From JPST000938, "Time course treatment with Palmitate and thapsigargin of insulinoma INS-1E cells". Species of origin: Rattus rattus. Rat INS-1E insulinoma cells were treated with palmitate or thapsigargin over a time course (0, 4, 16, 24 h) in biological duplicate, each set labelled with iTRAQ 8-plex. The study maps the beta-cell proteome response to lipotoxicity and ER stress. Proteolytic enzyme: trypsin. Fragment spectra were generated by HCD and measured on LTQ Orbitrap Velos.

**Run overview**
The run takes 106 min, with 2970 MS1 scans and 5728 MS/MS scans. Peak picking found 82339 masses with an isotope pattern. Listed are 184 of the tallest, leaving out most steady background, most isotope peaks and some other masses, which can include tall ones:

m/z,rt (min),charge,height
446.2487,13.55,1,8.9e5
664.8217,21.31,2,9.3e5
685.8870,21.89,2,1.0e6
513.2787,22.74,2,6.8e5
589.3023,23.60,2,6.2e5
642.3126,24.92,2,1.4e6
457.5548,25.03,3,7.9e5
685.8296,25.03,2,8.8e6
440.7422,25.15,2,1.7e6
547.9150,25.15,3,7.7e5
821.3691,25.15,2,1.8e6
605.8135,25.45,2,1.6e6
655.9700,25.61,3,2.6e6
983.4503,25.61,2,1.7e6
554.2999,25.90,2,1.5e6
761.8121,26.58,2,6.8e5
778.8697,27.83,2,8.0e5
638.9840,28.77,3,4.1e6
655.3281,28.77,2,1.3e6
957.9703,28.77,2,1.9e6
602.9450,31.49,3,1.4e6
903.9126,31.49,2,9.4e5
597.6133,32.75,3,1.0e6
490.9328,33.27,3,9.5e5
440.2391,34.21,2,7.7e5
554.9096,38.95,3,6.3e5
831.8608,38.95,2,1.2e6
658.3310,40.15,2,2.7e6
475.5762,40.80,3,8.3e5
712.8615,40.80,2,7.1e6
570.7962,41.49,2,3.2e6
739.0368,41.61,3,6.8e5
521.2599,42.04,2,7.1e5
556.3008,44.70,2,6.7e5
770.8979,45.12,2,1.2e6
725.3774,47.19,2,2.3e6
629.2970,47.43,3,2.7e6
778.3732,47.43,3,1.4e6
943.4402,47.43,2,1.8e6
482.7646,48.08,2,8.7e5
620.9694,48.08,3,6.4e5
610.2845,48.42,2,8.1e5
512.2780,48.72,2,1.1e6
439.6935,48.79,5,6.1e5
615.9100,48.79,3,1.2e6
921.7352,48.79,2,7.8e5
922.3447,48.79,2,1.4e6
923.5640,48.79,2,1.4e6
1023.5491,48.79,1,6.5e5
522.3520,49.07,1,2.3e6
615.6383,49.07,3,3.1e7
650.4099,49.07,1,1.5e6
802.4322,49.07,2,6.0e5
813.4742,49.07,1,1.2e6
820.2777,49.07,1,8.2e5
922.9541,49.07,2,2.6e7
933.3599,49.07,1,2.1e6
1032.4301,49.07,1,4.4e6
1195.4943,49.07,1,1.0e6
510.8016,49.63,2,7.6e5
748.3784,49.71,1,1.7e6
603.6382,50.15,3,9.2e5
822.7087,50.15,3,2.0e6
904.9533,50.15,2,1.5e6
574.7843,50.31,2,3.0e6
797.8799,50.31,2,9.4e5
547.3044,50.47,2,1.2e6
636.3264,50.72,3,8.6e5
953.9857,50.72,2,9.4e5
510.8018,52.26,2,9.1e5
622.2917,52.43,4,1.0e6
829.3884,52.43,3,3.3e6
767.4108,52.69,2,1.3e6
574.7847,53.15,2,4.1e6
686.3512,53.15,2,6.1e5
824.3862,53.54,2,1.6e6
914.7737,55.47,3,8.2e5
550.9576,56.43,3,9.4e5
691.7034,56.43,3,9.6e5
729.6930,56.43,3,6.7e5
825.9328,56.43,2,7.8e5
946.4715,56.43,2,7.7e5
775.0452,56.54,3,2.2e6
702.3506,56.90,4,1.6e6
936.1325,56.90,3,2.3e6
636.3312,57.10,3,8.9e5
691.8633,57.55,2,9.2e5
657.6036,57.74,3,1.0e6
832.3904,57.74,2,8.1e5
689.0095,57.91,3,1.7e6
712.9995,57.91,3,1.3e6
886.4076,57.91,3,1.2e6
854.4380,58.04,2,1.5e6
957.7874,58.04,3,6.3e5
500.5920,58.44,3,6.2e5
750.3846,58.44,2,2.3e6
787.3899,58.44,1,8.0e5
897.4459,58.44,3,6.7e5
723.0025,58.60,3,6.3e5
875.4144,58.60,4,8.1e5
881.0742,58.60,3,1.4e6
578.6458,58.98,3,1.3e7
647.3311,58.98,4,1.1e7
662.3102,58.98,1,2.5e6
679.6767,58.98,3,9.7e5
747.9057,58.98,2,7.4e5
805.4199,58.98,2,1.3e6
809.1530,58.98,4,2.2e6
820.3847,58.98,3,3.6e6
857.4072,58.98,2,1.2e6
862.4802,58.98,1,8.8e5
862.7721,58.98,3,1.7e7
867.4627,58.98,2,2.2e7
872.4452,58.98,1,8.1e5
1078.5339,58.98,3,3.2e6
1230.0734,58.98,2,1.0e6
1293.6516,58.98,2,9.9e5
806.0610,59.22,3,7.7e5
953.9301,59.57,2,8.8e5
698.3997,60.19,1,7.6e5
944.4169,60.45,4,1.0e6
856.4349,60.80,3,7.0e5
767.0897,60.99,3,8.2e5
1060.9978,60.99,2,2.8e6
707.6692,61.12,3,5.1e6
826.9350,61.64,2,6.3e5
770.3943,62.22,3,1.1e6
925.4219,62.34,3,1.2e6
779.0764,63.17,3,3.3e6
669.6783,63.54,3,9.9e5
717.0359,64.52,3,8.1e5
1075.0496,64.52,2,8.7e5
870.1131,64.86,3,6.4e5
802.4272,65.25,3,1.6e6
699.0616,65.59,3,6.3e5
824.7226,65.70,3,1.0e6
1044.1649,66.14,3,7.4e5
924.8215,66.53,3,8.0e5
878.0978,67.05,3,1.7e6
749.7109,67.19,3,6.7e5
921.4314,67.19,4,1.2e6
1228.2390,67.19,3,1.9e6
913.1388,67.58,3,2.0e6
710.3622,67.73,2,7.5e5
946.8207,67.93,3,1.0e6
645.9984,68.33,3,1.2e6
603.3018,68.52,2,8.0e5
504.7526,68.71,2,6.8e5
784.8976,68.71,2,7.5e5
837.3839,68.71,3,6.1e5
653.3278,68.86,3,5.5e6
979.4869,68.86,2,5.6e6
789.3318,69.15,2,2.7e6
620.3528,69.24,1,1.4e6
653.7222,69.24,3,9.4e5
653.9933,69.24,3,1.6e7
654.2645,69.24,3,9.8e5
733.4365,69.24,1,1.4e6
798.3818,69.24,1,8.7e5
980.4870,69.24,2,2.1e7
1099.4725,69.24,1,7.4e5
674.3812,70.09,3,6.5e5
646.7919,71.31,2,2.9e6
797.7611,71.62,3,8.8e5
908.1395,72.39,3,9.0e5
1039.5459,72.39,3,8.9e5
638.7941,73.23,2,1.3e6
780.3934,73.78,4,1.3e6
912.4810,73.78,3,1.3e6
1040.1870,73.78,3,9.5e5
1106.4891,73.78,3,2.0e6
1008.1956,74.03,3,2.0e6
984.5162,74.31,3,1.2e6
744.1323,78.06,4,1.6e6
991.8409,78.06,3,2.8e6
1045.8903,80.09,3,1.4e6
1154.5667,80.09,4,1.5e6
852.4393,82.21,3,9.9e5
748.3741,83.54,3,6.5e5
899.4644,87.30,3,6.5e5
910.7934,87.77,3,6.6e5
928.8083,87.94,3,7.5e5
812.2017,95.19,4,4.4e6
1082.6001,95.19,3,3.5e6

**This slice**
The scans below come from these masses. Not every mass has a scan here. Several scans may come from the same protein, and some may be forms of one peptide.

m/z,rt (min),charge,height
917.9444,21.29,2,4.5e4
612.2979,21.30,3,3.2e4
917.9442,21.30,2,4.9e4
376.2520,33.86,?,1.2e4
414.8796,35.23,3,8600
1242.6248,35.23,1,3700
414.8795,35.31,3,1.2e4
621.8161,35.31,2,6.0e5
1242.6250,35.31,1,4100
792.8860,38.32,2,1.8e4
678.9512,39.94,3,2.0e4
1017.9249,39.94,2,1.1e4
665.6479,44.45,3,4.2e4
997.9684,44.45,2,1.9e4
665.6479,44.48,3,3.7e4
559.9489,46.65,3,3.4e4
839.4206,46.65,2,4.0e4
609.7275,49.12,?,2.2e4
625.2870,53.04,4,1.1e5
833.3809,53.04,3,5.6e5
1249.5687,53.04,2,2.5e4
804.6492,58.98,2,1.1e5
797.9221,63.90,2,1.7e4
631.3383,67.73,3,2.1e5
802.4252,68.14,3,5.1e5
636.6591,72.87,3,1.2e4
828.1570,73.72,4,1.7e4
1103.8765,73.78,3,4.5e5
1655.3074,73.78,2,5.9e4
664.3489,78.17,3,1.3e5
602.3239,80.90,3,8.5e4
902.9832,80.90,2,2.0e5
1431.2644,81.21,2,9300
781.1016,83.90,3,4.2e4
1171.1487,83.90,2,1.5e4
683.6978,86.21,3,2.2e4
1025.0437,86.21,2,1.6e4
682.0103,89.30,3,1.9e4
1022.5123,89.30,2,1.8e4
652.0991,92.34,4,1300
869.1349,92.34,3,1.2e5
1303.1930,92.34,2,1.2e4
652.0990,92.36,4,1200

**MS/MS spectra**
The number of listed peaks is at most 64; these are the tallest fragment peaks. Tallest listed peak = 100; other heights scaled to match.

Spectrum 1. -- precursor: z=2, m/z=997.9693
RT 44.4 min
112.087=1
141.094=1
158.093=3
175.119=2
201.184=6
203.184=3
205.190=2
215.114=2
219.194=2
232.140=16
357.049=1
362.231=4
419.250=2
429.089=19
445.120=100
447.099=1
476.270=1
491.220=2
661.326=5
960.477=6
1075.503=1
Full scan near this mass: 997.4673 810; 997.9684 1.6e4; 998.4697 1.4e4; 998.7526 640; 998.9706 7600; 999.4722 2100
Proposed sequence: [+304.2054]-GGGGSGQDN[+0.9840]GLEGLGSDGR
Match confidence: 90%
Matched peaks:
- y2, 232.140
- y10, 960.477
- y7, 661.326
- b1, 362.231
- y1-NH3, 158.093
- y1, 175.119
- y5, 491.220
- y2-NH3, 215.114
- b2, 419.250
- imm R-NH3, 112.087
- b3, 476.270
- y11, 1075.503

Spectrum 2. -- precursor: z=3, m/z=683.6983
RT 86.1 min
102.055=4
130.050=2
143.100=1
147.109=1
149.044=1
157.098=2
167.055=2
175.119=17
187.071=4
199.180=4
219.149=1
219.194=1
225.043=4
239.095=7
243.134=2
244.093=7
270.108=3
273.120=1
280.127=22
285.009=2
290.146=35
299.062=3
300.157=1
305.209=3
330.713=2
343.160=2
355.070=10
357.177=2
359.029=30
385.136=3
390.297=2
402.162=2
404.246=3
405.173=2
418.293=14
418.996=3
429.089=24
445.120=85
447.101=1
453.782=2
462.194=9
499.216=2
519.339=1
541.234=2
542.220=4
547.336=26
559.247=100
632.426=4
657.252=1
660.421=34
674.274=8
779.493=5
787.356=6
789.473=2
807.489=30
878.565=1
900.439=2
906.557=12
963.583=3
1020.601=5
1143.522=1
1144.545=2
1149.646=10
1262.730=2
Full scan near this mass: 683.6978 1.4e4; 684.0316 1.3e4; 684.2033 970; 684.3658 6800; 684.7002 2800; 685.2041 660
Proposed sequence: [+304.2054]-IELFVGGELIDPGDDR
Match confidence: 99%
Matched peaks:
- y5, 559.247
- y2, 290.146
- b3, 660.421
- b4, 807.489
- b2, 547.336
- y5²⁺, 280.127
- y1, 175.119
- b1, 418.293
- b5, 906.557
- b8, 1149.646
- y4, 462.194
- y6, 674.274
- int. GGE, 244.093
- y7, 787.356
- a4, 779.493
- b7, 1020.601
- imm E, 102.055
- a3, 632.426
- int. GE, 187.071
- y5-NH3, 542.220
- b6, 963.583
- int. DPG, 270.108
- intact tag, 305.209
- int. DPGD, 385.136
- int. GGEL, 357.177
- y8, 900.439
- b9, 1262.730
- y5-H2O, 541.234
- int. VG, 157.098
- a1, 390.297
- int. VGGE, 343.160
- y3, 405.173
- b4-H2O, 789.473
- int. EL, 243.134
- y11, 1143.522
- a2, 519.339
- y2-NH3, 273.120
- int. GEL, 300.157
- a5, 878.565
- y6-NH3, 657.252

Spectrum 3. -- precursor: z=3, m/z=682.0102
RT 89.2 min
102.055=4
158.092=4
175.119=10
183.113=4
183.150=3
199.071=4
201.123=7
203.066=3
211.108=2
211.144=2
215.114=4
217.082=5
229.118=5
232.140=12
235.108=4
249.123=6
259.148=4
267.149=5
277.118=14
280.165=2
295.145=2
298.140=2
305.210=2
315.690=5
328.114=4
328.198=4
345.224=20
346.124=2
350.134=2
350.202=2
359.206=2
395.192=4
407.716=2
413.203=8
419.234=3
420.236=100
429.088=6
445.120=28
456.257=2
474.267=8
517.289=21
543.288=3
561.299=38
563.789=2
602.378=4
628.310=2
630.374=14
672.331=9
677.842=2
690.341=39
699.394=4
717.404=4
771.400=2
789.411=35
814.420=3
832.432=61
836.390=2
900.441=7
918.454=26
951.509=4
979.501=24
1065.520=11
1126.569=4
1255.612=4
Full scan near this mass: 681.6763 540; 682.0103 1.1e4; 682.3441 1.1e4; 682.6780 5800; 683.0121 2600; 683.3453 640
Proposed sequence: [+304.2054]-DPLSDFFEVESELGR
Match confidence: 99%
Matched peaks:
- b1, 420.236
- b5, 832.432
- y6, 690.341
- y5, 561.299
- y7, 789.411
- y8, 918.454
- b6, 979.501
- b2, 517.289
- y3, 345.224
- int. FE, 277.118
- b3, 630.374
- y2, 232.140
- y9, 1065.520
- y1, 175.119
- y6-H2O, 672.331
- int. PLSD, 413.203
- y4, 474.267
- y8-H2O, 900.441
- int. LS, 201.123
- int. FE-CO, 249.123
- int. EV, 229.118
- int. ES, 217.082
- int. FF-CO, 267.149
- int. LS-H2O, 183.113
- imm E, 102.055
- y3-NH3, 328.198
- y1-NH3, 158.092
- a6, 951.509
- b8, 1255.612
- y2-NH3, 215.114
- b4-H2O, 699.394
- int. ES-H2O, 199.071
- b4, 717.404
- b7, 1126.569
- int. ESE-H2O, 328.114
- a3, 602.378
- y5-H2O, 543.288
- b5-H2O, 814.420
- int. SD, 203.066
- int. PL-CO, 183.150
- int. FF, 295.145
- y7-H2O, 771.400
- int. EV-H2O, 211.108
- y4-H2O, 456.257
- int. ESE, 346.124
- intact tag, 305.210
- int. PL, 211.144
- int. SDF, 350.134

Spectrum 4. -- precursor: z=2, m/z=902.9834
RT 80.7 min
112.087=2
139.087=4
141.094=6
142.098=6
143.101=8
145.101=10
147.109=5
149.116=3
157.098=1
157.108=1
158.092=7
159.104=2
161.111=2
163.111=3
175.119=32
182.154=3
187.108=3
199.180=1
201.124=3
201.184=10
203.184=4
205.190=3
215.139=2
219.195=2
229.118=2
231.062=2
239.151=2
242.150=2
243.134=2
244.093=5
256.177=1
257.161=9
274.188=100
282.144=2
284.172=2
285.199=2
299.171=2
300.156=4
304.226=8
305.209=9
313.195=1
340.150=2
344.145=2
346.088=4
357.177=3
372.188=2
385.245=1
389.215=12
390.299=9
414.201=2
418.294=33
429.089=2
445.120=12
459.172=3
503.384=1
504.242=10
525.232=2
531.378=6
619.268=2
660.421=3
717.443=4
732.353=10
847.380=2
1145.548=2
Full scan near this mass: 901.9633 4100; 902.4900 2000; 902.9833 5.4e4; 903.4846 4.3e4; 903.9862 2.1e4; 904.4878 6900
Proposed sequence: [+304.2054]-IIEGLQDLDDDVR
Match confidence: 99%
Matched peaks:
- y2, 274.188
- b1, 418.294
- y1, 175.119
- y3, 389.215
- y6, 732.353
- y4, 504.242
- a1, 390.299
- y2-NH3, 257.161
- intact tag, 305.209
- y1-NH3, 158.092
- b2, 531.378
- int. QD, 244.093
- int. IEG, 300.156
- int. DDD, 346.088
- b4, 717.443
- b3, 660.421
- int. DL-CO, 201.124
- int. LQD, 357.177
- int. DLDD, 459.172
- int. DL, 229.118
- int. IE-CO, 215.139
- int. DD, 231.062
- y3-NH3, 372.188
- y5, 619.268
- y7, 847.380
- y10, 1145.548
- int. IE, 243.134
- int. IEG-H2O, 282.144
- int. DLD, 344.145
- imm R-NH3, 112.087
- int. LQ, 242.150
- int. GLQD, 414.201
- int. GLQ, 299.171
- a2, 503.384
- y2-H2O, 256.177
- y1-H2O, 157.108

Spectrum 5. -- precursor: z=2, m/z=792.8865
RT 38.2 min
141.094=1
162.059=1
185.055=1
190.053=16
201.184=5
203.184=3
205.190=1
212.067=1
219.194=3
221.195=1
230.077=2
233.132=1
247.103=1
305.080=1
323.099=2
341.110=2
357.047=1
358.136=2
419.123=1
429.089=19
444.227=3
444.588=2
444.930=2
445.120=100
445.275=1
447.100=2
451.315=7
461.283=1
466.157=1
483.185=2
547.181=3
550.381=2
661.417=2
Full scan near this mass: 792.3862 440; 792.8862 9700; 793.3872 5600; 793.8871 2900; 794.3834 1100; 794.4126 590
Proposed sequence: [+42.0106]-M[+15.9949]DNQC[+57.0215]TVQVK[+304.2054]
Match confidence: 99%
Matched peaks:
- b1, 190.053
- y1, 451.315
- b4, 547.181
- y2, 550.381
- b4-CH4SO, 483.185
- y3-NH3, 661.417
- b3, 419.123
- b2, 305.080
- a1, 162.059

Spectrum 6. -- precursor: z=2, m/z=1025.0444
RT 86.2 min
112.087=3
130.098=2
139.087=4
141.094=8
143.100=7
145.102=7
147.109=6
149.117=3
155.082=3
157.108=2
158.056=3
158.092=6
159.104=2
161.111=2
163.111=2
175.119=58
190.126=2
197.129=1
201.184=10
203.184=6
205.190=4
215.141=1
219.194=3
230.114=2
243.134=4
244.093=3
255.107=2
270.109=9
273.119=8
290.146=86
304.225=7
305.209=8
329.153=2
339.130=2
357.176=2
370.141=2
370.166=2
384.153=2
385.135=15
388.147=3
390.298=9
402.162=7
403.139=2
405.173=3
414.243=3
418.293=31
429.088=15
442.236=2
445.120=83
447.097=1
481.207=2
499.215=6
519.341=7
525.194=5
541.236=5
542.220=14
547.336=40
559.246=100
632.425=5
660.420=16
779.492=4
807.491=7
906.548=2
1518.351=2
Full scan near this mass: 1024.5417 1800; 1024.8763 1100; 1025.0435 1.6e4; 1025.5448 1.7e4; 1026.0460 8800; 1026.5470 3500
Same neutral mass as scan 2, at another charge and at about the same time. Recurring here: that scan's b1, b2, b3, b4, y1, y2, y3 and y5.
Proposed sequence: [+304.2054]-IELFVGGELIDPGDDR
Match confidence: 99%
Matched peaks:
- y5, 559.246
- y2, 290.146
- y1, 175.119
- b2, 547.336
- b1, 418.293
- b3, 660.420
- int. DPGD, 385.135
- y5-NH3, 542.220
- int. DPG, 270.109
- a1, 390.298
- y2-NH3, 273.119
- intact tag, 305.209
- a2, 519.341
- b4, 807.491
- y1-NH3, 158.092
- y5-H2O, 541.236
- a3, 632.425
- a4, 779.492
- int. EL, 243.134
- imm R-NH3, 112.087
- y3, 405.173
- y3-NH3, 388.147
- int. GGE, 244.093
- int. PG, 155.082
- int. GGEL, 357.176
- y1-H2O, 157.108
- int. EL-CO, 215.141

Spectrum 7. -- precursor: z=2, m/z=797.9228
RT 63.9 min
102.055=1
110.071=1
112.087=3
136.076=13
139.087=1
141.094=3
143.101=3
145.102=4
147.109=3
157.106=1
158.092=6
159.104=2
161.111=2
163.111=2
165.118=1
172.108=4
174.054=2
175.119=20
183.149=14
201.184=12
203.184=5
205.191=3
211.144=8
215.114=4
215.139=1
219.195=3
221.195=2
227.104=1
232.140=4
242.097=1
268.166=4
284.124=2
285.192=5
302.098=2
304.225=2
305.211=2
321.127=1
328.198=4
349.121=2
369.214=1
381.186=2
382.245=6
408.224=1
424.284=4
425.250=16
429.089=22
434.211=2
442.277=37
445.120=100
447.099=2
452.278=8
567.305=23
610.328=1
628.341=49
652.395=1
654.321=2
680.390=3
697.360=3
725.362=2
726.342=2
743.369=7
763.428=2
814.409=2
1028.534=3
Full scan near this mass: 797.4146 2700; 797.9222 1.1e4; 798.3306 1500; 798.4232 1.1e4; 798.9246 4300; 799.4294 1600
Proposed sequence: [+304.2054]-FDITADGEPLGR
Match confidence: 99%
Matched peaks:
- y6, 628.341
- y4, 442.277
- b2, 567.305
- y1, 175.119
- y4-NH3, 425.250
- int. PL-CO, 183.149
- int. PL, 211.144
- b1, 452.278
- y7, 743.369
- y1-NH3, 158.092
- y2, 232.140
- y2-NH3, 215.114
- y3-NH3, 328.198
- int. PLG, 268.166
- a1, 424.284
- y10, 1028.534
- b3, 680.390
- imm R-NH3, 112.087
- int. GEP, 284.124
- y8, 814.409
- intact tag, 305.211
- int. DGE, 302.098
- y7-H2O, 725.362
- y7-NH3, 726.342
- b4-H2O, 763.428
- a3, 652.395
- y6-H2O, 610.328
- imm E, 102.055
- int. IT, 215.139
- int. EP, 227.104
- y1-H2O, 157.106

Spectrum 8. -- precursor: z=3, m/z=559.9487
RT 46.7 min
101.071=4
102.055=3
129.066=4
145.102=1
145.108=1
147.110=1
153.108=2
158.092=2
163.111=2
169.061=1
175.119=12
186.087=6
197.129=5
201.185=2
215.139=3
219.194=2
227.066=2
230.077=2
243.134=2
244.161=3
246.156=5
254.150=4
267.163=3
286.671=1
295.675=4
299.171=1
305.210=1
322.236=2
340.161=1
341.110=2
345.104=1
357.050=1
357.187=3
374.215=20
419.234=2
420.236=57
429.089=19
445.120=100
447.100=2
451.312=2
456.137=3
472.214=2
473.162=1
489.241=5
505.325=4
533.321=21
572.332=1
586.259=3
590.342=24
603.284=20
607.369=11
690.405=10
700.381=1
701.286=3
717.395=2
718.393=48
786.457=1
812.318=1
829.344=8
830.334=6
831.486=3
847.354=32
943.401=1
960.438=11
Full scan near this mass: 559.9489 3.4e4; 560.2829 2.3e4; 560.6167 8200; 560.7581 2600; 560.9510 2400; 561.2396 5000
Proposed sequence: [+304.2054]-DLGQIEDNDQAR
Match confidence: 99%
Matched peaks:
- b1, 420.236
- y7, 847.354
- b3, 590.342
- b2, 533.321
- y5, 603.284
- y3, 374.215
- y1, 175.119
- y8, 960.438
- y7-H2O, 829.344
- int. GQ, 186.087
- y7-NH3, 830.334
- y4, 489.241
- y2, 246.156
- imm Q, 101.071
- a2, 505.325
- y5-NH3, 586.259
- y3-NH3, 357.187
- imm E, 102.055
- y6-NH3, 701.286
- b5, 831.486
- int. IE-CO, 215.139
- y1-NH3, 158.092
- int. IE, 243.134
- y4-NH3, 472.214
- int. DN, 230.077
- intact tag, 305.210
- b3-H2O, 572.332
- int. DND, 345.104
- int. DNDQ, 473.162
- y8-NH3, 943.401
- int. LGQ, 299.171

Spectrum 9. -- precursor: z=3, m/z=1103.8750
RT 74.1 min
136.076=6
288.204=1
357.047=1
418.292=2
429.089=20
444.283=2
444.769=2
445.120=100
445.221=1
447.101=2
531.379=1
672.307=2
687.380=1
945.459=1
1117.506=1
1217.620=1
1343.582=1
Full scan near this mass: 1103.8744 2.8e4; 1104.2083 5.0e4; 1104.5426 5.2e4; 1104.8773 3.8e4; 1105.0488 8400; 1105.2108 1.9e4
Proposed sequence: [+304.2054]-LLNQEEGEYYNVPIPEGDEEGNVELR
Match confidence: 90%
Matched peaks:
- imm Y, 136.076
- b1, 418.292
- y12²⁺, 672.307
- y6, 687.380
- b2, 531.379
- y10, 1117.506
- b8, 1217.620
- y8, 945.459
- y12, 1343.582
- y2, 288.204

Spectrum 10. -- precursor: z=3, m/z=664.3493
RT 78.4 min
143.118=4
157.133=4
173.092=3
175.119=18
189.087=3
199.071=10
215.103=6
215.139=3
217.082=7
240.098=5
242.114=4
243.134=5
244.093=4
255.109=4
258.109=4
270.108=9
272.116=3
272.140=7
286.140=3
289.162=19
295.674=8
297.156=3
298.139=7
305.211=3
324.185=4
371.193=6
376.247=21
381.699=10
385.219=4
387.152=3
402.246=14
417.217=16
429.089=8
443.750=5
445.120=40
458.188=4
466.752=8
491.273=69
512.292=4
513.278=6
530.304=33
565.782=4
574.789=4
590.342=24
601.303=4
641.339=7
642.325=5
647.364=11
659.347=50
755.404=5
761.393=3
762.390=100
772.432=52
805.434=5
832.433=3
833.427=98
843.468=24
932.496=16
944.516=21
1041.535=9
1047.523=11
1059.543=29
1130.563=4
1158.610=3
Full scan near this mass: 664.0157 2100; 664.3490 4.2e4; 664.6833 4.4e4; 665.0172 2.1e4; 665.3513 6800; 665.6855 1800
Proposed sequence: [+304.2054]-ADVGDAVDTALEQLNR
Match confidence: 99%
Matched peaks:
- b5, 762.390
- b6, 833.427
- b2, 491.273
- y6, 772.432
- y5, 659.347
- y4, 530.304
- y9, 1059.543
- y7, 843.468
- b3, 590.342
- y8, 944.516
- b1, 376.247
- y2, 289.162
- y1, 175.119
- b7, 932.496
- y3, 402.246
- b4, 647.364
- b8, 1047.523
- int. DT-H2O, 199.071
- y9-H2O, 1041.535
- y5-H2O, 641.339
- int. DT, 217.082
- int. DV, 215.103
- y4-NH3, 513.278
- int. LEQ, 371.193
- y6-NH3, 755.404
- int. EQ-H2O, 240.098
- int. LE, 243.134
- y5-NH3, 642.325
- a6, 805.434
- int. GDA, 244.093
- b9-H2O, 1130.563
- y3-NH3, 385.219
- int. EQ, 258.109
- y4-H2O, 512.292
- intact tag, 305.211
- int. DAV, 286.140
- int. DT-CO, 189.087
- int. DVGD, 387.152
- int. LE-CO, 215.139
- int. TA, 173.092
- y10, 1158.610

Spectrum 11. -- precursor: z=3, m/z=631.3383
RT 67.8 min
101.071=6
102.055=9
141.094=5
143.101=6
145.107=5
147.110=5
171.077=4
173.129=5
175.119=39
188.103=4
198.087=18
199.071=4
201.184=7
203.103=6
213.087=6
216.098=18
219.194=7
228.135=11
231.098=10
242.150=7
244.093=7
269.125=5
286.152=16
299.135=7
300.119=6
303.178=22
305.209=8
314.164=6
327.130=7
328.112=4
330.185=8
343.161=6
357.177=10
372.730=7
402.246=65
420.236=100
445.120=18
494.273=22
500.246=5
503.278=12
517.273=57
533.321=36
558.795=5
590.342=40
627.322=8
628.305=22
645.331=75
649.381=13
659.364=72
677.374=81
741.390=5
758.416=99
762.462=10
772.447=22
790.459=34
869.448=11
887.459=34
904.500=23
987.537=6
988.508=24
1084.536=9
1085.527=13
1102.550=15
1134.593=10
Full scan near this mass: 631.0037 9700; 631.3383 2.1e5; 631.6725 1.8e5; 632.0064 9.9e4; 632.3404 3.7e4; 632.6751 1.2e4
Proposed sequence: [+304.2054]-N[+0.9840]LGSINTELQDVQR
Match confidence: 99%
Matched peaks:
- b1, 420.236
- y6, 758.416
- b4, 677.374
- y5, 645.331
- b4-H2O, 659.364
- y3, 402.246
- y4, 517.273
- b3, 590.342
- y1, 175.119
- b2, 533.321
- y7, 887.459
- b5, 790.459
- y8, 988.508
- b6, 904.500
- b5-H2O, 772.447
- y2, 303.178
- y5-NH3, 628.305
- int. NT, 216.098
- int. NT-H2O, 198.087
- y2-NH3, 286.152
- y9, 1102.550
- y9-NH3, 1085.527
- a4, 649.381
- int. IN, 228.135
- y7-H2O, 869.448
- a5, 762.462
- int. TE, 231.098
- int. LQD, 357.177
- b8, 1134.593
- y9-H2O, 1084.536
- imm E, 102.055
- intact tag, 305.209
- y5-H2O, 627.322
- int. LQ, 242.150
- int. QD, 244.093
- b7-H2O, 987.537
- int. TE-CO, 203.103
- int. QDV, 343.161
- imm Q, 101.071
- int. TE-H2O, 213.087
- y5-H2O²⁺, 314.164
- y4-NH3, 500.246
- y6-NH3, 741.390
- int. NT-CO, 188.103

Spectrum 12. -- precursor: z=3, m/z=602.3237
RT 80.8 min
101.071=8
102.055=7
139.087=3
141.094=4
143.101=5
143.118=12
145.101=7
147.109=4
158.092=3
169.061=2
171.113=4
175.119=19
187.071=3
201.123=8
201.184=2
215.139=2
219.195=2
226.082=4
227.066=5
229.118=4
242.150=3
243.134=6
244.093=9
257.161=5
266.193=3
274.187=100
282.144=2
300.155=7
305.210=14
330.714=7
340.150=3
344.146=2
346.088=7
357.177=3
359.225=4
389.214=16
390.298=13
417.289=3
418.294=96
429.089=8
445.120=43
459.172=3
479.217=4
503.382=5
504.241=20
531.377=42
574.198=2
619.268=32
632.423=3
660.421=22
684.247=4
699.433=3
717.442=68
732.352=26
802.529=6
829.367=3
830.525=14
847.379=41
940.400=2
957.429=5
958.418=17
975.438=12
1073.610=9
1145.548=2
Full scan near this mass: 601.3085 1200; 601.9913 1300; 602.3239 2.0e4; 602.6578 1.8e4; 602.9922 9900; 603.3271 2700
The same neutral mass as scan 4, in a different charge state and at about the same time. Shared peaks include that scan's y1, y2, y3, y4, y5, y6, y7 and y10.
Proposed sequence: [+304.2054]-IIEGLQDLDDDVR
Match confidence: 99%
Matched peaks:
- y2, 274.187
- b1, 418.294
- b4, 717.442
- b2, 531.377
- y7, 847.379
- y5, 619.268
- y6, 732.352
- b3, 660.421
- y4, 504.241
- y1, 175.119
- y8-NH3, 958.418
- y3, 389.214
- b5, 830.525
- intact tag, 305.210
- a1, 390.298
- y8, 975.438
- int. GL-CO, 143.118
- int. QD, 244.093
- b7, 1073.610
- int. DL-CO, 201.123
- imm Q, 101.071
- imm E, 102.055
- int. IEG, 300.155
- int. DDD, 346.088
- int. IE, 243.134
- a5, 802.529
- y2-NH3, 257.161
- y8-H2O, 957.429
- a2, 503.382
- int. DL, 229.118
- y8-H2O²⁺, 479.217
- int. GL, 171.113
- y1-NH3, 158.092
- int. EG, 187.071
- int. LQD, 357.177
- b4-H2O, 699.433
- y7-H2O, 829.367
- int. LQ, 242.150
- int. DLDD, 459.172
- a3, 632.423
- int. IE-CO, 215.139
- int. IEG-H2O, 282.144
- y10, 1145.548
- int. EG-H2O, 169.061
- int. DLD, 344.146

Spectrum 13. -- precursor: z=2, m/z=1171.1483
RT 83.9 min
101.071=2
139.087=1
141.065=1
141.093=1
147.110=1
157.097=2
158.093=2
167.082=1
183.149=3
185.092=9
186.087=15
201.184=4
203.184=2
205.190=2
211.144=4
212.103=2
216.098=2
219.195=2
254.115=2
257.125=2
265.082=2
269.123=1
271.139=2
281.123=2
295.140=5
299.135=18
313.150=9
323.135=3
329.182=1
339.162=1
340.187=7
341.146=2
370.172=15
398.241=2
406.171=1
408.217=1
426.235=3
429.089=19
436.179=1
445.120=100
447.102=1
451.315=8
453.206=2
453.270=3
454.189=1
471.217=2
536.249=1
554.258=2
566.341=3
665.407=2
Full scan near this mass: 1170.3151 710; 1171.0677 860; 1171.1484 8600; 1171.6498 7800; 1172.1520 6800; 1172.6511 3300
Proposed sequence: [+42.0106]-AANATTNPSQLLPLELVDK[+304.2054]
Match confidence: 90%
Matched peaks:
- b3, 299.135
- b4, 370.172
- b2, 185.092
- int. TNP, 313.150
- y1, 451.315
- int. PLE, 340.187
- int. TNP-H2O, 295.140
- int. PSQL, 426.235
- int. LPLE, 453.270
- y2, 566.341
- b5-H2O, 453.206
- int. ANA, 257.125
- b6-H2O, 554.258
- a2, 157.097
- b5, 471.217
- imm Q, 101.071
- b3-H2O, 281.123
- a3, 271.139
- y3, 665.407
- b2-H2O, 167.082
- b5-NH3, 454.189
- int. SQL, 329.182

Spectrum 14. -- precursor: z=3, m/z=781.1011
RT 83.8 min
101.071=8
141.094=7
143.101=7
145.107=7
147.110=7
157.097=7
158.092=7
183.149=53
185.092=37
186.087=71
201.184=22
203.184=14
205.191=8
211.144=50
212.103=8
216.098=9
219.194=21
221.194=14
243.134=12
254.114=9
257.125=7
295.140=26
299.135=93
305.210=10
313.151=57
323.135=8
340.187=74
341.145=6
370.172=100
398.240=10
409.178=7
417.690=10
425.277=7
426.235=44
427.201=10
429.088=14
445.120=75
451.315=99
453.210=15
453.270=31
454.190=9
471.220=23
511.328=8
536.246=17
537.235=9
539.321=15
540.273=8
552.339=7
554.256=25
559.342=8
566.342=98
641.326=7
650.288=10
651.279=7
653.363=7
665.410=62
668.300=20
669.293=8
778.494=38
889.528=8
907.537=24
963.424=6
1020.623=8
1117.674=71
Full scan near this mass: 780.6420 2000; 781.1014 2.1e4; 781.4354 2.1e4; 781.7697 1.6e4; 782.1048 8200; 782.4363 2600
The same neutral mass as scan 13, at another charge and at about the same time. Shared peaks include that scan's b2, b3, b4, b5, y1, y2 and y3.
Proposed sequence: [+42.0106]-AANATTNPSQLLPLELVDK[+304.2054]
Match confidence: 99%
Matched peaks:
- b4, 370.172
- y1, 451.315
- y2, 566.342
- b3, 299.135
- int. PLE, 340.187
- y7, 1117.674
- int. AN, 186.087
- y3, 665.410
- int. TNP, 313.151
- int. LP-CO, 183.149
- int. LP, 211.144
- int. PSQL, 426.235
- y4, 778.494
- b2, 185.092
- int. LPLE, 453.270
- int. TNP-H2O, 295.140
- b6-H2O, 554.256
- y5, 907.537
- b5, 471.220
- b7-H2O, 668.300
- int. PSQLL, 539.321
- b5-H2O, 453.210
- int. LE, 243.134
- intact tag, 305.210
- b5-NH3, 454.190
- int. TN, 216.098
- y6, 1020.623
- imm Q, 101.071
- y7²⁺, 559.342
- b7-H2O isotope, 669.293
- y5-H2O, 889.528
- int. NP, 212.103
- int. ANA, 257.125
- int. AN-CO, 158.092
- a2, 157.097
- int. PLELV, 552.339

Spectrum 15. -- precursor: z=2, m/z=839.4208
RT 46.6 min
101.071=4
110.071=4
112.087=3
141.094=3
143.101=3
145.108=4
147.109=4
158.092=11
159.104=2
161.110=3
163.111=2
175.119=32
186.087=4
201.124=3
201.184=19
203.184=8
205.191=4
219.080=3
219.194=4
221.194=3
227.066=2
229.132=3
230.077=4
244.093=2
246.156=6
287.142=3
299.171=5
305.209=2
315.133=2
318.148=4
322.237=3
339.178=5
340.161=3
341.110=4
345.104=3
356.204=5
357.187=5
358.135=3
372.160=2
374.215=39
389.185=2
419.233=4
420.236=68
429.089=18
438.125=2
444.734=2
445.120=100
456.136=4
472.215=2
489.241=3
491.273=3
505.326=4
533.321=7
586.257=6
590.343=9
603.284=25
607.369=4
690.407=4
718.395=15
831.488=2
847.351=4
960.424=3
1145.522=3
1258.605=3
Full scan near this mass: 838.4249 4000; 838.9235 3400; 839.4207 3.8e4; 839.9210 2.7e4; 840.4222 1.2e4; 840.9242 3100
The same neutral mass as scan 8, at another charge and at about the same time. Shared peaks include scan 8's b5, y1, y2, y3, y4, y5, y7 and y8.
Proposed sequence: [+304.2054]-DLGQIEDNDQAR
Match confidence: 99%
Matched peaks:
- b1, 420.236
- y3, 374.215
- y1, 175.119
- y5, 603.284
- b4, 718.395
- y1-NH3, 158.092
- b3, 590.343
- b2, 533.321
- y2, 246.156
- y5-NH3, 586.257
- y3-NH3, 357.187
- y3-H2O, 356.204
- int. LGQ, 299.171
- a4, 690.407
- int. DN, 230.077
- imm Q, 101.071
- int. GQ, 186.087
- a2, 505.326
- y7, 847.351
- y10, 1145.522
- imm R-NH3, 112.087
- y2-NH3, 229.132
- y4, 489.241
- int. DND, 345.104
- int. NDQ, 358.135
- y11, 1258.605
- y8, 960.424
- y4-NH3, 472.215
- int. DQ, 244.093
- b5, 831.488
- intact tag, 305.209
- int. DQA, 315.133

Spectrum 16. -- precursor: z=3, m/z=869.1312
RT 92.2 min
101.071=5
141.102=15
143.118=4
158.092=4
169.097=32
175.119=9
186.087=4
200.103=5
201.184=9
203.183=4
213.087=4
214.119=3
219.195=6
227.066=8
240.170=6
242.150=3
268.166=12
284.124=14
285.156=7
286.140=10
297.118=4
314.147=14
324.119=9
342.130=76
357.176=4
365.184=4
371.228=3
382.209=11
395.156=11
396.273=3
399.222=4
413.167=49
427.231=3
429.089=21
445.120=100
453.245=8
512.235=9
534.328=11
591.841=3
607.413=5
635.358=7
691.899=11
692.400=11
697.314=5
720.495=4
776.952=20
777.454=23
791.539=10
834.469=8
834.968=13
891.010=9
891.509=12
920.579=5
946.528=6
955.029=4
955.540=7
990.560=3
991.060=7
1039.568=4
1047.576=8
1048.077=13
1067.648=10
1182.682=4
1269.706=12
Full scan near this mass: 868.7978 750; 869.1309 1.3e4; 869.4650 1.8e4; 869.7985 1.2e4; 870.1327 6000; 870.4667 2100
Proposed sequence: [+42.0106]-SDPAVNAQLDGIISDFEALK[+304.2054]R
Match confidence: 99%
Matched peaks:
- b3, 342.130
- b4, 413.167
- int. PA, 169.097
- y11²⁺ isotope, 777.454
- y11²⁺, 776.952
- int. PA-CO, 141.102
- int. NAQ, 314.147
- int. DPA, 284.124
- y16²⁺ isotope, 1048.077
- y12²⁺ isotope, 834.968
- int. PAV, 268.166
- y8, 1269.706
- y13²⁺ isotope, 891.509
- b4-H2O, 395.156
- y9²⁺ isotope, 692.400
- y6²⁺, 534.328
- y9²⁺, 691.899
- int. PAVN, 382.209
- y4, 791.539
- y6, 1067.648
- int. LDG, 286.140
- y13²⁺, 891.010
- y1, 175.119
- b3-H2O, 324.119
- b5, 512.235
- y16²⁺, 1047.576
- y12²⁺, 834.469
- int. PAVNA, 453.245
- b2-H2O, 227.066
- int. AVN, 285.156
- y8²⁺, 635.358
- y14²⁺ isotope, 955.540
- y15²⁺ isotope, 991.060
- y14-NH3²⁺, 946.528
- imm Q, 101.071
- int. AQ, 200.103
- y5, 920.579
- b7, 697.314
- y2, 607.413
- y3, 720.495
- y7, 1182.682
- y1-NH3, 158.092
- int. DP, 213.087
- y14²⁺, 955.029
- int. NA, 186.087
- int. QLD, 357.176
- int. LDGI, 399.222
- y4²⁺, 396.273
- int. GIIS, 371.228
- y15²⁺, 990.560
- int. NAQL, 427.231
- int. VN, 214.119
- int. QL, 242.150
- y7²⁺, 591.841

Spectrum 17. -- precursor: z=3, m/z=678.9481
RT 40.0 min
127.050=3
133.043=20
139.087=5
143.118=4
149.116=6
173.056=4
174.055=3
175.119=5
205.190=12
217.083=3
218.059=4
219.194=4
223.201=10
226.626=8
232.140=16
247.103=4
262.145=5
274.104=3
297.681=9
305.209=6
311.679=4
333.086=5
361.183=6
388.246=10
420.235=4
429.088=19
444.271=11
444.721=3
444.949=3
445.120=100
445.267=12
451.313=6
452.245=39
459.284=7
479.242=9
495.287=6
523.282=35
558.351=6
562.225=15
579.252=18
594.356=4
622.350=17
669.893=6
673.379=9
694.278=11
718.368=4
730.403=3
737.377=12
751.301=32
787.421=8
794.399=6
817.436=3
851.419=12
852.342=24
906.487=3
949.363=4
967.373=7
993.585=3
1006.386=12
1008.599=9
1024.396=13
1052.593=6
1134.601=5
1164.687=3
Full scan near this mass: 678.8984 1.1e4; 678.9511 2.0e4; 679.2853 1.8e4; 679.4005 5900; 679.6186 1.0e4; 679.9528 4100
Proposed sequence: [+304.2054]-M[+15.9949]AVDGGC[+57.0215]GDTGDW[+31.9898]EGR
Match confidence: 90%
Matched peaks:
- b1, 452.245
- b2, 523.282
- y6, 751.301
- y7, 852.342
- imm C(cam), 133.043
- y4, 579.252
- b3, 622.350
- y2, 232.140
- y4-NH3, 562.225
- y9, 1024.396
- b6, 851.419
- y9-H2O, 1006.386
- b4, 737.377
- y5, 694.278
- b4-CH4SO, 673.379
- b6-CH4SO, 787.421
- b2-CH4SO, 459.284
- y8, 967.373
- y3, 361.183
- b5, 794.399
- a2, 495.287
- b3-CH4SO, 558.351
- intact tag, 305.209
- y1, 175.119
- int. C[+57.0215]GD, 333.086
- int. GC[+57.0215], 218.059
- y8-H2O, 949.363
- int. DG, 173.056
- a3, 594.356
- b5-CH4SO, 730.403
- int. GDT, 274.104
- int. DT, 217.083

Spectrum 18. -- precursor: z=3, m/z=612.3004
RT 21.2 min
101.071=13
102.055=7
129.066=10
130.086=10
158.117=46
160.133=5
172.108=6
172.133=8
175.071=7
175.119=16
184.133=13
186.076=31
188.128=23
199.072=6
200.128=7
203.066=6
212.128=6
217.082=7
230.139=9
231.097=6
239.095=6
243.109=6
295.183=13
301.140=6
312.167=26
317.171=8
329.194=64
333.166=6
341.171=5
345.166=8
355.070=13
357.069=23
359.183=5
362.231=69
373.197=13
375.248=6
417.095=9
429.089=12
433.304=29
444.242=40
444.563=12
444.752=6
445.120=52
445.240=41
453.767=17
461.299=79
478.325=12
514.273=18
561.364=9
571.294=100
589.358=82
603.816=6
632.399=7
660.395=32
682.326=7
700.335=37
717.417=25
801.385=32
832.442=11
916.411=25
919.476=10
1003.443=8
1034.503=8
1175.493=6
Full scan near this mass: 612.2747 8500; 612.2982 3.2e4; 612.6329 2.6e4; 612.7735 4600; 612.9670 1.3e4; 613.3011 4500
Proposed sequence: [+304.2054]-GVQAGN[+0.9840]SDTEGGQPGR
Match confidence: 99%
Matched peaks:
- y6, 571.294
- b3, 589.358
- b2, 461.299
- b1, 362.231
- y3, 329.194
- y7, 700.335
- y8, 801.385
- b4, 660.395
- a2, 433.304
- y3-NH3, 312.167
- b5, 717.417
- y9, 916.411
- y5, 514.273
- y1, 175.119
- imm Q, 101.071
- b6, 832.442
- int. AG, 129.066
- b7, 919.476
- a3, 561.364
- y10, 1003.443
- b8, 1034.503
- int. DT, 217.082
- a4, 632.399
- y7-H2O, 682.326
- int. N[+0.9840]S-CO, 175.071
- imm E, 102.055
- int. GGQ, 243.109
- y12, 1175.493
- int. DT-H2O, 199.072
- int. N[+0.9840]S, 203.066
- int. TE, 231.097

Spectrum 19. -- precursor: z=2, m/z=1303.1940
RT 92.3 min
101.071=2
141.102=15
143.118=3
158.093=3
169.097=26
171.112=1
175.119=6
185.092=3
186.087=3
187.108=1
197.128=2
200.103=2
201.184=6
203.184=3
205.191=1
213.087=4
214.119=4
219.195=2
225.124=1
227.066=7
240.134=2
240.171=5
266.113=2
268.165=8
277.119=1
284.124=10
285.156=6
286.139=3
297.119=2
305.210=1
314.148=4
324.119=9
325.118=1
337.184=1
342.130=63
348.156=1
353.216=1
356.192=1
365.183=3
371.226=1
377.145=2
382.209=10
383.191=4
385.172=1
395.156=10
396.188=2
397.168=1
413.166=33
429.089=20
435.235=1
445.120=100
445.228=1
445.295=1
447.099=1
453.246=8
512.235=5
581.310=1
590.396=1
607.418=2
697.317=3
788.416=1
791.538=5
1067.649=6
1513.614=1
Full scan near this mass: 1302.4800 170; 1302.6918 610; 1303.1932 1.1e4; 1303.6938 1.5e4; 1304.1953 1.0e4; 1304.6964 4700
Same neutral mass as scan 16, at another charge and at about the same time. The peaks in common include scan 16's b3, b4, b5, b7, y1, y2, y4 and y6.
Proposed sequence: [+42.0106]-SDPAVNAQLDGIISDFEALK[+304.2054]R
Match confidence: 90%
Matched peaks:
- b3, 342.130
- b4, 413.166
- int. DPA, 284.124
- b4-H2O, 395.156
- int. PAVN, 382.209
- b3-H2O, 324.119
- int. PAVNA, 453.246
- int. PAV, 268.165
- b2-H2O, 227.066
- y1, 175.119
- int. AVN, 285.156
- y6, 1067.649
- b5, 512.235
- y4, 791.538
- int. NAQ, 314.148
- int. DPAV, 383.191
- y1-NH3, 158.093
- int. LDG, 286.139
- b7, 697.317
- y2, 607.418
- imm Q, 101.071
- b3-H2O isotope, 325.118
- int. FEA, 348.156
- int. PAVNAQ, 581.310
- int. AVNA, 356.192
- int. GIIS, 371.226
- intact tag, 305.210
- a4, 385.172
- y2-NH3, 590.396

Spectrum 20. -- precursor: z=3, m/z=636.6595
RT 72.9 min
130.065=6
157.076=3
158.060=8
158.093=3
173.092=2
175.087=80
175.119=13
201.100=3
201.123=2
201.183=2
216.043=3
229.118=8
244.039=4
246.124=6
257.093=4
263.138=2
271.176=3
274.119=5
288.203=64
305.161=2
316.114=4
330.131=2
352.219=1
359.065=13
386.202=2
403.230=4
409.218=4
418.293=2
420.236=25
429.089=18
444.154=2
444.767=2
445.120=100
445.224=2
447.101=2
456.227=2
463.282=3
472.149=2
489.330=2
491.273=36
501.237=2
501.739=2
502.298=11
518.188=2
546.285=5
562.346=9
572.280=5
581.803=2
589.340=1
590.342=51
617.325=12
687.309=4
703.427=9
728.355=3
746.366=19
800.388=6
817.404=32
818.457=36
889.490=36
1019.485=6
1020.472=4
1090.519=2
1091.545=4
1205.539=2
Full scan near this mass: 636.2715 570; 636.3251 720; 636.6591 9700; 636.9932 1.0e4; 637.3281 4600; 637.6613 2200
Proposed sequence: [+304.2054]-DAIVNC[+57.0215]LDEDRQR
Match confidence: 35%
Other contenders: another sequence or form (65%)
Matched peaks:
- b2, 491.273
- b1, 420.236
- y1, 175.119
- b4, 703.427
- y1-NH3, 158.093
- a2, 463.282
- y9, 1205.539

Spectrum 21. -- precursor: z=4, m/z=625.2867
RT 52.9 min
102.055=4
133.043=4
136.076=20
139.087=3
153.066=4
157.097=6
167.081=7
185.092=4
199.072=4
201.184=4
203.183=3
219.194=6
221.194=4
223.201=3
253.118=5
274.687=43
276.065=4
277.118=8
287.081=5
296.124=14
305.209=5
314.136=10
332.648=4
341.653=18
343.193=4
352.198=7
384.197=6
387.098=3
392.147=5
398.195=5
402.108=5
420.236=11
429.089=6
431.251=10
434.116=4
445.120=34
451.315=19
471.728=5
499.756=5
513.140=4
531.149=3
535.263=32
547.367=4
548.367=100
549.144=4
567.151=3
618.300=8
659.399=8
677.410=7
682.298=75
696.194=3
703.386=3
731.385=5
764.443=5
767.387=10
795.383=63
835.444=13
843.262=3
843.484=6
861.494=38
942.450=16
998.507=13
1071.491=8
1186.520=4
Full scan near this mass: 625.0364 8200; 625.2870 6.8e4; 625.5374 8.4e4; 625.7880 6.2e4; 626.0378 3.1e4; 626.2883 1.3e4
Proposed sequence: [+304.2054]-DDM[+15.9949]IFEDC[+57.0215]GSM[+15.9949]PSEPK[+304.2054]
Match confidence: 99%
Matched peaks:
- y2, 548.367
- b3, 682.298
- b4, 795.383
- y2²⁺, 274.687
- y5, 861.494
- b2, 535.263
- y1, 451.315
- b5, 942.450
- int. PSE-H2O, 296.124
- b1, 420.236
- a4, 767.387
- int. PSE, 314.136
- y5²⁺, 431.251
- b6, 1071.491
- y3-H2O, 659.399
- int. FE, 277.118
- b3-CH4SO, 618.300
- int. PS-H2O, 167.081
- y3, 677.410
- y5-H2O, 843.484
- int. PS-CO, 157.097
- b4-CH4SO, 731.385
- y4, 764.443
- int. FED, 392.147
- intact tag, 305.209
- imm C(cam), 133.043
- b7, 1186.520
- imm E, 102.055
- int. DC[+57.0215], 276.065
- int. PS, 185.092

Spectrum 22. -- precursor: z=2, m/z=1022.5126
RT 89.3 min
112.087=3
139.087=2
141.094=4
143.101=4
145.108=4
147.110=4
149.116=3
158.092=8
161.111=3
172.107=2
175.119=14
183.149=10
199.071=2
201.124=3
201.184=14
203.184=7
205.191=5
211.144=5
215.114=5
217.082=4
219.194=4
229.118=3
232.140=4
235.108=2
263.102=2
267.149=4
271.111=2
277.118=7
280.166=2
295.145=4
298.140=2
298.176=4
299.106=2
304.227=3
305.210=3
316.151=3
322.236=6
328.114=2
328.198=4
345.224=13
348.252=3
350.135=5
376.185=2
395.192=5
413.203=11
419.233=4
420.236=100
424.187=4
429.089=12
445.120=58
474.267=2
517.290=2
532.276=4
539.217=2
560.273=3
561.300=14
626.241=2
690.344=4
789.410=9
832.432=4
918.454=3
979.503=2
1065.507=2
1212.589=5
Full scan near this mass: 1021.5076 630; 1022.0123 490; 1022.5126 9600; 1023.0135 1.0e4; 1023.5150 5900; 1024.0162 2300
The same neutral mass as scan 3, in a different charge state and at about the same time. Recurring here: that scan's y1, y2, y3, y4, y5, y6, y7 and y8.
Proposed sequence: [+304.2054]-DPLSDFFEVESELGR
Match confidence: 99%
Matched peaks:
- b1, 420.236
- y5, 561.300
- y1, 175.119
- y3, 345.224
- int. PLSD, 413.203
- int. PL-CO, 183.149
- y7, 789.410
- y1-NH3, 158.092
- int. FE, 277.118
- int. SDF, 350.135
- int. PL, 211.144
- y10, 1212.589
- y2-NH3, 215.114
- b5, 832.432
- int. FF, 295.145
- int. FF-CO, 267.149
- int. ES, 217.082
- int. PLS, 298.176
- y3-NH3, 328.198
- y6, 690.344
- y2, 232.140
- int. FFE, 424.187
- int. LS, 201.124
- imm R-NH3, 112.087
- int. EV, 229.118
- int. LSD, 316.151
- y8, 918.454
- intact tag, 305.210
- int. PLSDF, 560.273
- y4, 474.267
- int. ES-H2O, 199.071
- b2, 517.290
- int. PLS-H2O, 280.166
- int. DFFE, 539.217
- int. DF, 263.102
- int. DF-CO, 235.108
- b6, 979.503
- int. LSD-H2O, 298.140
- int. FEV, 376.185

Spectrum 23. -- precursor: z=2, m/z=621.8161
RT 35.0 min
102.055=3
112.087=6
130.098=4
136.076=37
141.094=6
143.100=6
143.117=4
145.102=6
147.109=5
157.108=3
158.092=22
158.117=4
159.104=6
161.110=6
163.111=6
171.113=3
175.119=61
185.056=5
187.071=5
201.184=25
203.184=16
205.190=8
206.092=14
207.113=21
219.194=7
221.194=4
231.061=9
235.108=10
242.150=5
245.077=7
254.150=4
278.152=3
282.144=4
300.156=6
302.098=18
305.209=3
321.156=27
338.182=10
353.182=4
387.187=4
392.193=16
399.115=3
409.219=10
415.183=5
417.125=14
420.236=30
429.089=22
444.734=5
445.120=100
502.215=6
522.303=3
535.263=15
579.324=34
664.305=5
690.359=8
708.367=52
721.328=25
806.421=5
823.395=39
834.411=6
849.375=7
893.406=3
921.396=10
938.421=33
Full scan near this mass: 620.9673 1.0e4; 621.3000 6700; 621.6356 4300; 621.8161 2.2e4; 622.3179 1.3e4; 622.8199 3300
Proposed sequence: [+304.2054]-N[+0.9840]DEGIAYR
Match confidence: 99%
Matched peaks:
- y1, 175.119
- y6, 708.367
- y7, 823.395
- imm Y, 136.076
- y5, 579.324
- b1, 420.236
- y2-NH3, 321.156
- b4, 721.328
- y1-NH3, 158.092
- int. AY-CO, 207.113
- int. DEG, 302.098
- y3-NH3, 392.193
- b2, 535.263
- y3, 409.219
- y2, 338.182
- int. AY, 235.108
- y6-H2O, 690.359
- int. DE, 245.077
- imm R-NH3, 112.087
- b5, 834.411
- int. EGI, 300.156
- a5, 806.421
- int. EG, 187.071
- b3, 664.305
- int. GIA, 242.150
- int. DEGI, 415.183
- int. GI-CO, 143.117
- int. EGI-H2O, 282.144
- imm E, 102.055
- y4, 522.303
- int. GI, 171.113
- intact tag, 305.209
- y1-H2O, 157.108

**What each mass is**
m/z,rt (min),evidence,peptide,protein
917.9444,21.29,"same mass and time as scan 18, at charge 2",[+304.2054]-GVQAGN[+0.9840]SDTEGGQPGR,Acin1
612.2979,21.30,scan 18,[+304.2054]-GVQAGN[+0.9840]SDTEGGQPGR,Acin1
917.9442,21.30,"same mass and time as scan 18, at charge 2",[+304.2054]-GVQAGN[+0.9840]SDTEGGQPGR,Acin1
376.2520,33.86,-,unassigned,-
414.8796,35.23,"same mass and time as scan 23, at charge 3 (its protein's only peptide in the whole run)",[+304.2054]-N[+0.9840]DEGIAYR,Prdx2 (rests on one peptide)
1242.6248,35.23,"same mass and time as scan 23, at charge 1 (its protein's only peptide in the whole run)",[+304.2054]-N[+0.9840]DEGIAYR,Prdx2 (rests on one peptide)
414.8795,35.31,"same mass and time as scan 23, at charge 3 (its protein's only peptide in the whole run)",[+304.2054]-N[+0.9840]DEGIAYR,Prdx2 (rests on one peptide)
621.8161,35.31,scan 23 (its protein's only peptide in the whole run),[+304.2054]-N[+0.9840]DEGIAYR,Prdx2 (rests on one peptide)
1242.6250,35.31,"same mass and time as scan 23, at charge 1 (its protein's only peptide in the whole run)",[+304.2054]-N[+0.9840]DEGIAYR,Prdx2 (rests on one peptide)
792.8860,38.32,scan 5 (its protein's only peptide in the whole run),[+42.0106]-M[+15.9949]DNQC[+57.0215]TVQVK[+304.2054],Mllt1 (rests on one peptide)
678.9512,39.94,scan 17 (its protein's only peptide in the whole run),[+304.2054]-M[+15.9949]AVDGGC[+57.0215]GDTGDW[+31.9898]EGR,Uba3 (rests on one peptide)
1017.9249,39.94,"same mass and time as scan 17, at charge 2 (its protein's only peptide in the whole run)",[+304.2054]-M[+15.9949]AVDGGC[+57.0215]GDTGDW[+31.9898]EGR,Uba3 (rests on one peptide)
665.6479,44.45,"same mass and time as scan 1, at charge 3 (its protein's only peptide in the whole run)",[+304.2054]-GGGGSGQDN[+0.9840]GLEGLGSDGR,Snrnp70 (rests on one peptide)
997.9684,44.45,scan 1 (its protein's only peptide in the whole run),[+304.2054]-GGGGSGQDN[+0.9840]GLEGLGSDGR,Snrnp70 (rests on one peptide)
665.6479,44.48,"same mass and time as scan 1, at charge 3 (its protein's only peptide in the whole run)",[+304.2054]-GGGGSGQDN[+0.9840]GLEGLGSDGR,Snrnp70 (rests on one peptide)
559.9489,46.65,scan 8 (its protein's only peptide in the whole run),[+304.2054]-DLGQIEDNDQAR,Dip2c (rests on one peptide)
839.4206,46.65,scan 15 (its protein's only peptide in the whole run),[+304.2054]-DLGQIEDNDQAR,Dip2c (rests on one peptide)
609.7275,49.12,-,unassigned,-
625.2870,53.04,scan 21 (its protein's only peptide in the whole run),[+304.2054]-DDM[+15.9949]IFEDC[+57.0215]GSM[+15.9949]PSEPK[+304.2054],Atp1b1 (rests on one peptide)
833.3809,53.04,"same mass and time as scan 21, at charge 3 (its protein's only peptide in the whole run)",[+304.2054]-DDM[+15.9949]IFEDC[+57.0215]GSM[+15.9949]PSEPK[+304.2054],Atp1b1 (rests on one peptide)
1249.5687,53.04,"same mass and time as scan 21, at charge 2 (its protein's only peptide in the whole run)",[+304.2054]-DDM[+15.9949]IFEDC[+57.0215]GSM[+15.9949]PSEPK[+304.2054],Atp1b1 (rests on one peptide)
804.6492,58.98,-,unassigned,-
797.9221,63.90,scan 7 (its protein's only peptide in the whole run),[+304.2054]-FDITADGEPLGR,Ppia (rests on one peptide)
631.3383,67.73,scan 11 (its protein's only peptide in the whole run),[+304.2054]-N[+0.9840]LGSINTELQDVQR,Sec22b (rests on one peptide)
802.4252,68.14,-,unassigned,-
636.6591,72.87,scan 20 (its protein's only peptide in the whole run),[+304.2054]-DAIVNC[+57.0215]LDEDRQR (only a guess),"Micall1, if the peptide is right (rests on one peptide)"
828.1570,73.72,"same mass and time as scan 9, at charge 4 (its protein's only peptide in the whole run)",[+304.2054]-LLNQEEGEYYNVPIPEGDEEGNVELR,Prkca (rests on one peptide)
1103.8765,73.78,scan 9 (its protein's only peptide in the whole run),[+304.2054]-LLNQEEGEYYNVPIPEGDEEGNVELR,Prkca (rests on one peptide)
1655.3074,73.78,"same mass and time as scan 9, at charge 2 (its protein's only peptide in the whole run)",[+304.2054]-LLNQEEGEYYNVPIPEGDEEGNVELR,Prkca (rests on one peptide)
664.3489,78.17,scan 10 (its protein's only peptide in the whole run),[+304.2054]-ADVGDAVDTALEQLNR,Chpf2 (rests on one peptide)
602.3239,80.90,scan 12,[+304.2054]-IIEGLQDLDDDVR,Btaf1
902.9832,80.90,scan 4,[+304.2054]-IIEGLQDLDDDVR,Btaf1
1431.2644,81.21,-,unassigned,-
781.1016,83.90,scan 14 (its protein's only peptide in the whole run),[+42.0106]-AANATTNPSQLLPLELVDK[+304.2054],"LSM5 homolog, U6 small nuclear RNA associated (S. cerevisiae) (Predicted), isoform CRA_b (A6K114) (rests on one peptide)"
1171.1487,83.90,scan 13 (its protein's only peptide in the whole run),[+42.0106]-AANATTNPSQLLPLELVDK[+304.2054],"LSM5 homolog, U6 small nuclear RNA associated (S. cerevisiae) (Predicted), isoform CRA_b (A6K114) (rests on one peptide)"
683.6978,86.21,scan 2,[+304.2054]-IELFVGGELIDPGDDR,Usp9x
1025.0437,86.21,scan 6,[+304.2054]-IELFVGGELIDPGDDR,Usp9x
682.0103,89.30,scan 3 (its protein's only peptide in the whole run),[+304.2054]-DPLSDFFEVESELGR,Camk4 (rests on one peptide)
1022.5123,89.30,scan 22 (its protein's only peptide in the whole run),[+304.2054]-DPLSDFFEVESELGR,Camk4 (rests on one peptide)
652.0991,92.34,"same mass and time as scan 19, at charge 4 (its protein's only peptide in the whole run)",[+42.0106]-SDPAVNAQLDGIISDFEALK[+304.2054]R,Septin9 (rests on one peptide)
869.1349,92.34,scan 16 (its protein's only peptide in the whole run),[+42.0106]-SDPAVNAQLDGIISDFEALK[+304.2054]R,Septin9 (rests on one peptide)
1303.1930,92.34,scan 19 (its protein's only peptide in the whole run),[+42.0106]-SDPAVNAQLDGIISDFEALK[+304.2054]R,Septin9 (rests on one peptide)
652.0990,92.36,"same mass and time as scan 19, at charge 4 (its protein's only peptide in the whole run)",[+42.0106]-SDPAVNAQLDGIISDFEALK[+304.2054]R,Septin9 (rests on one peptide)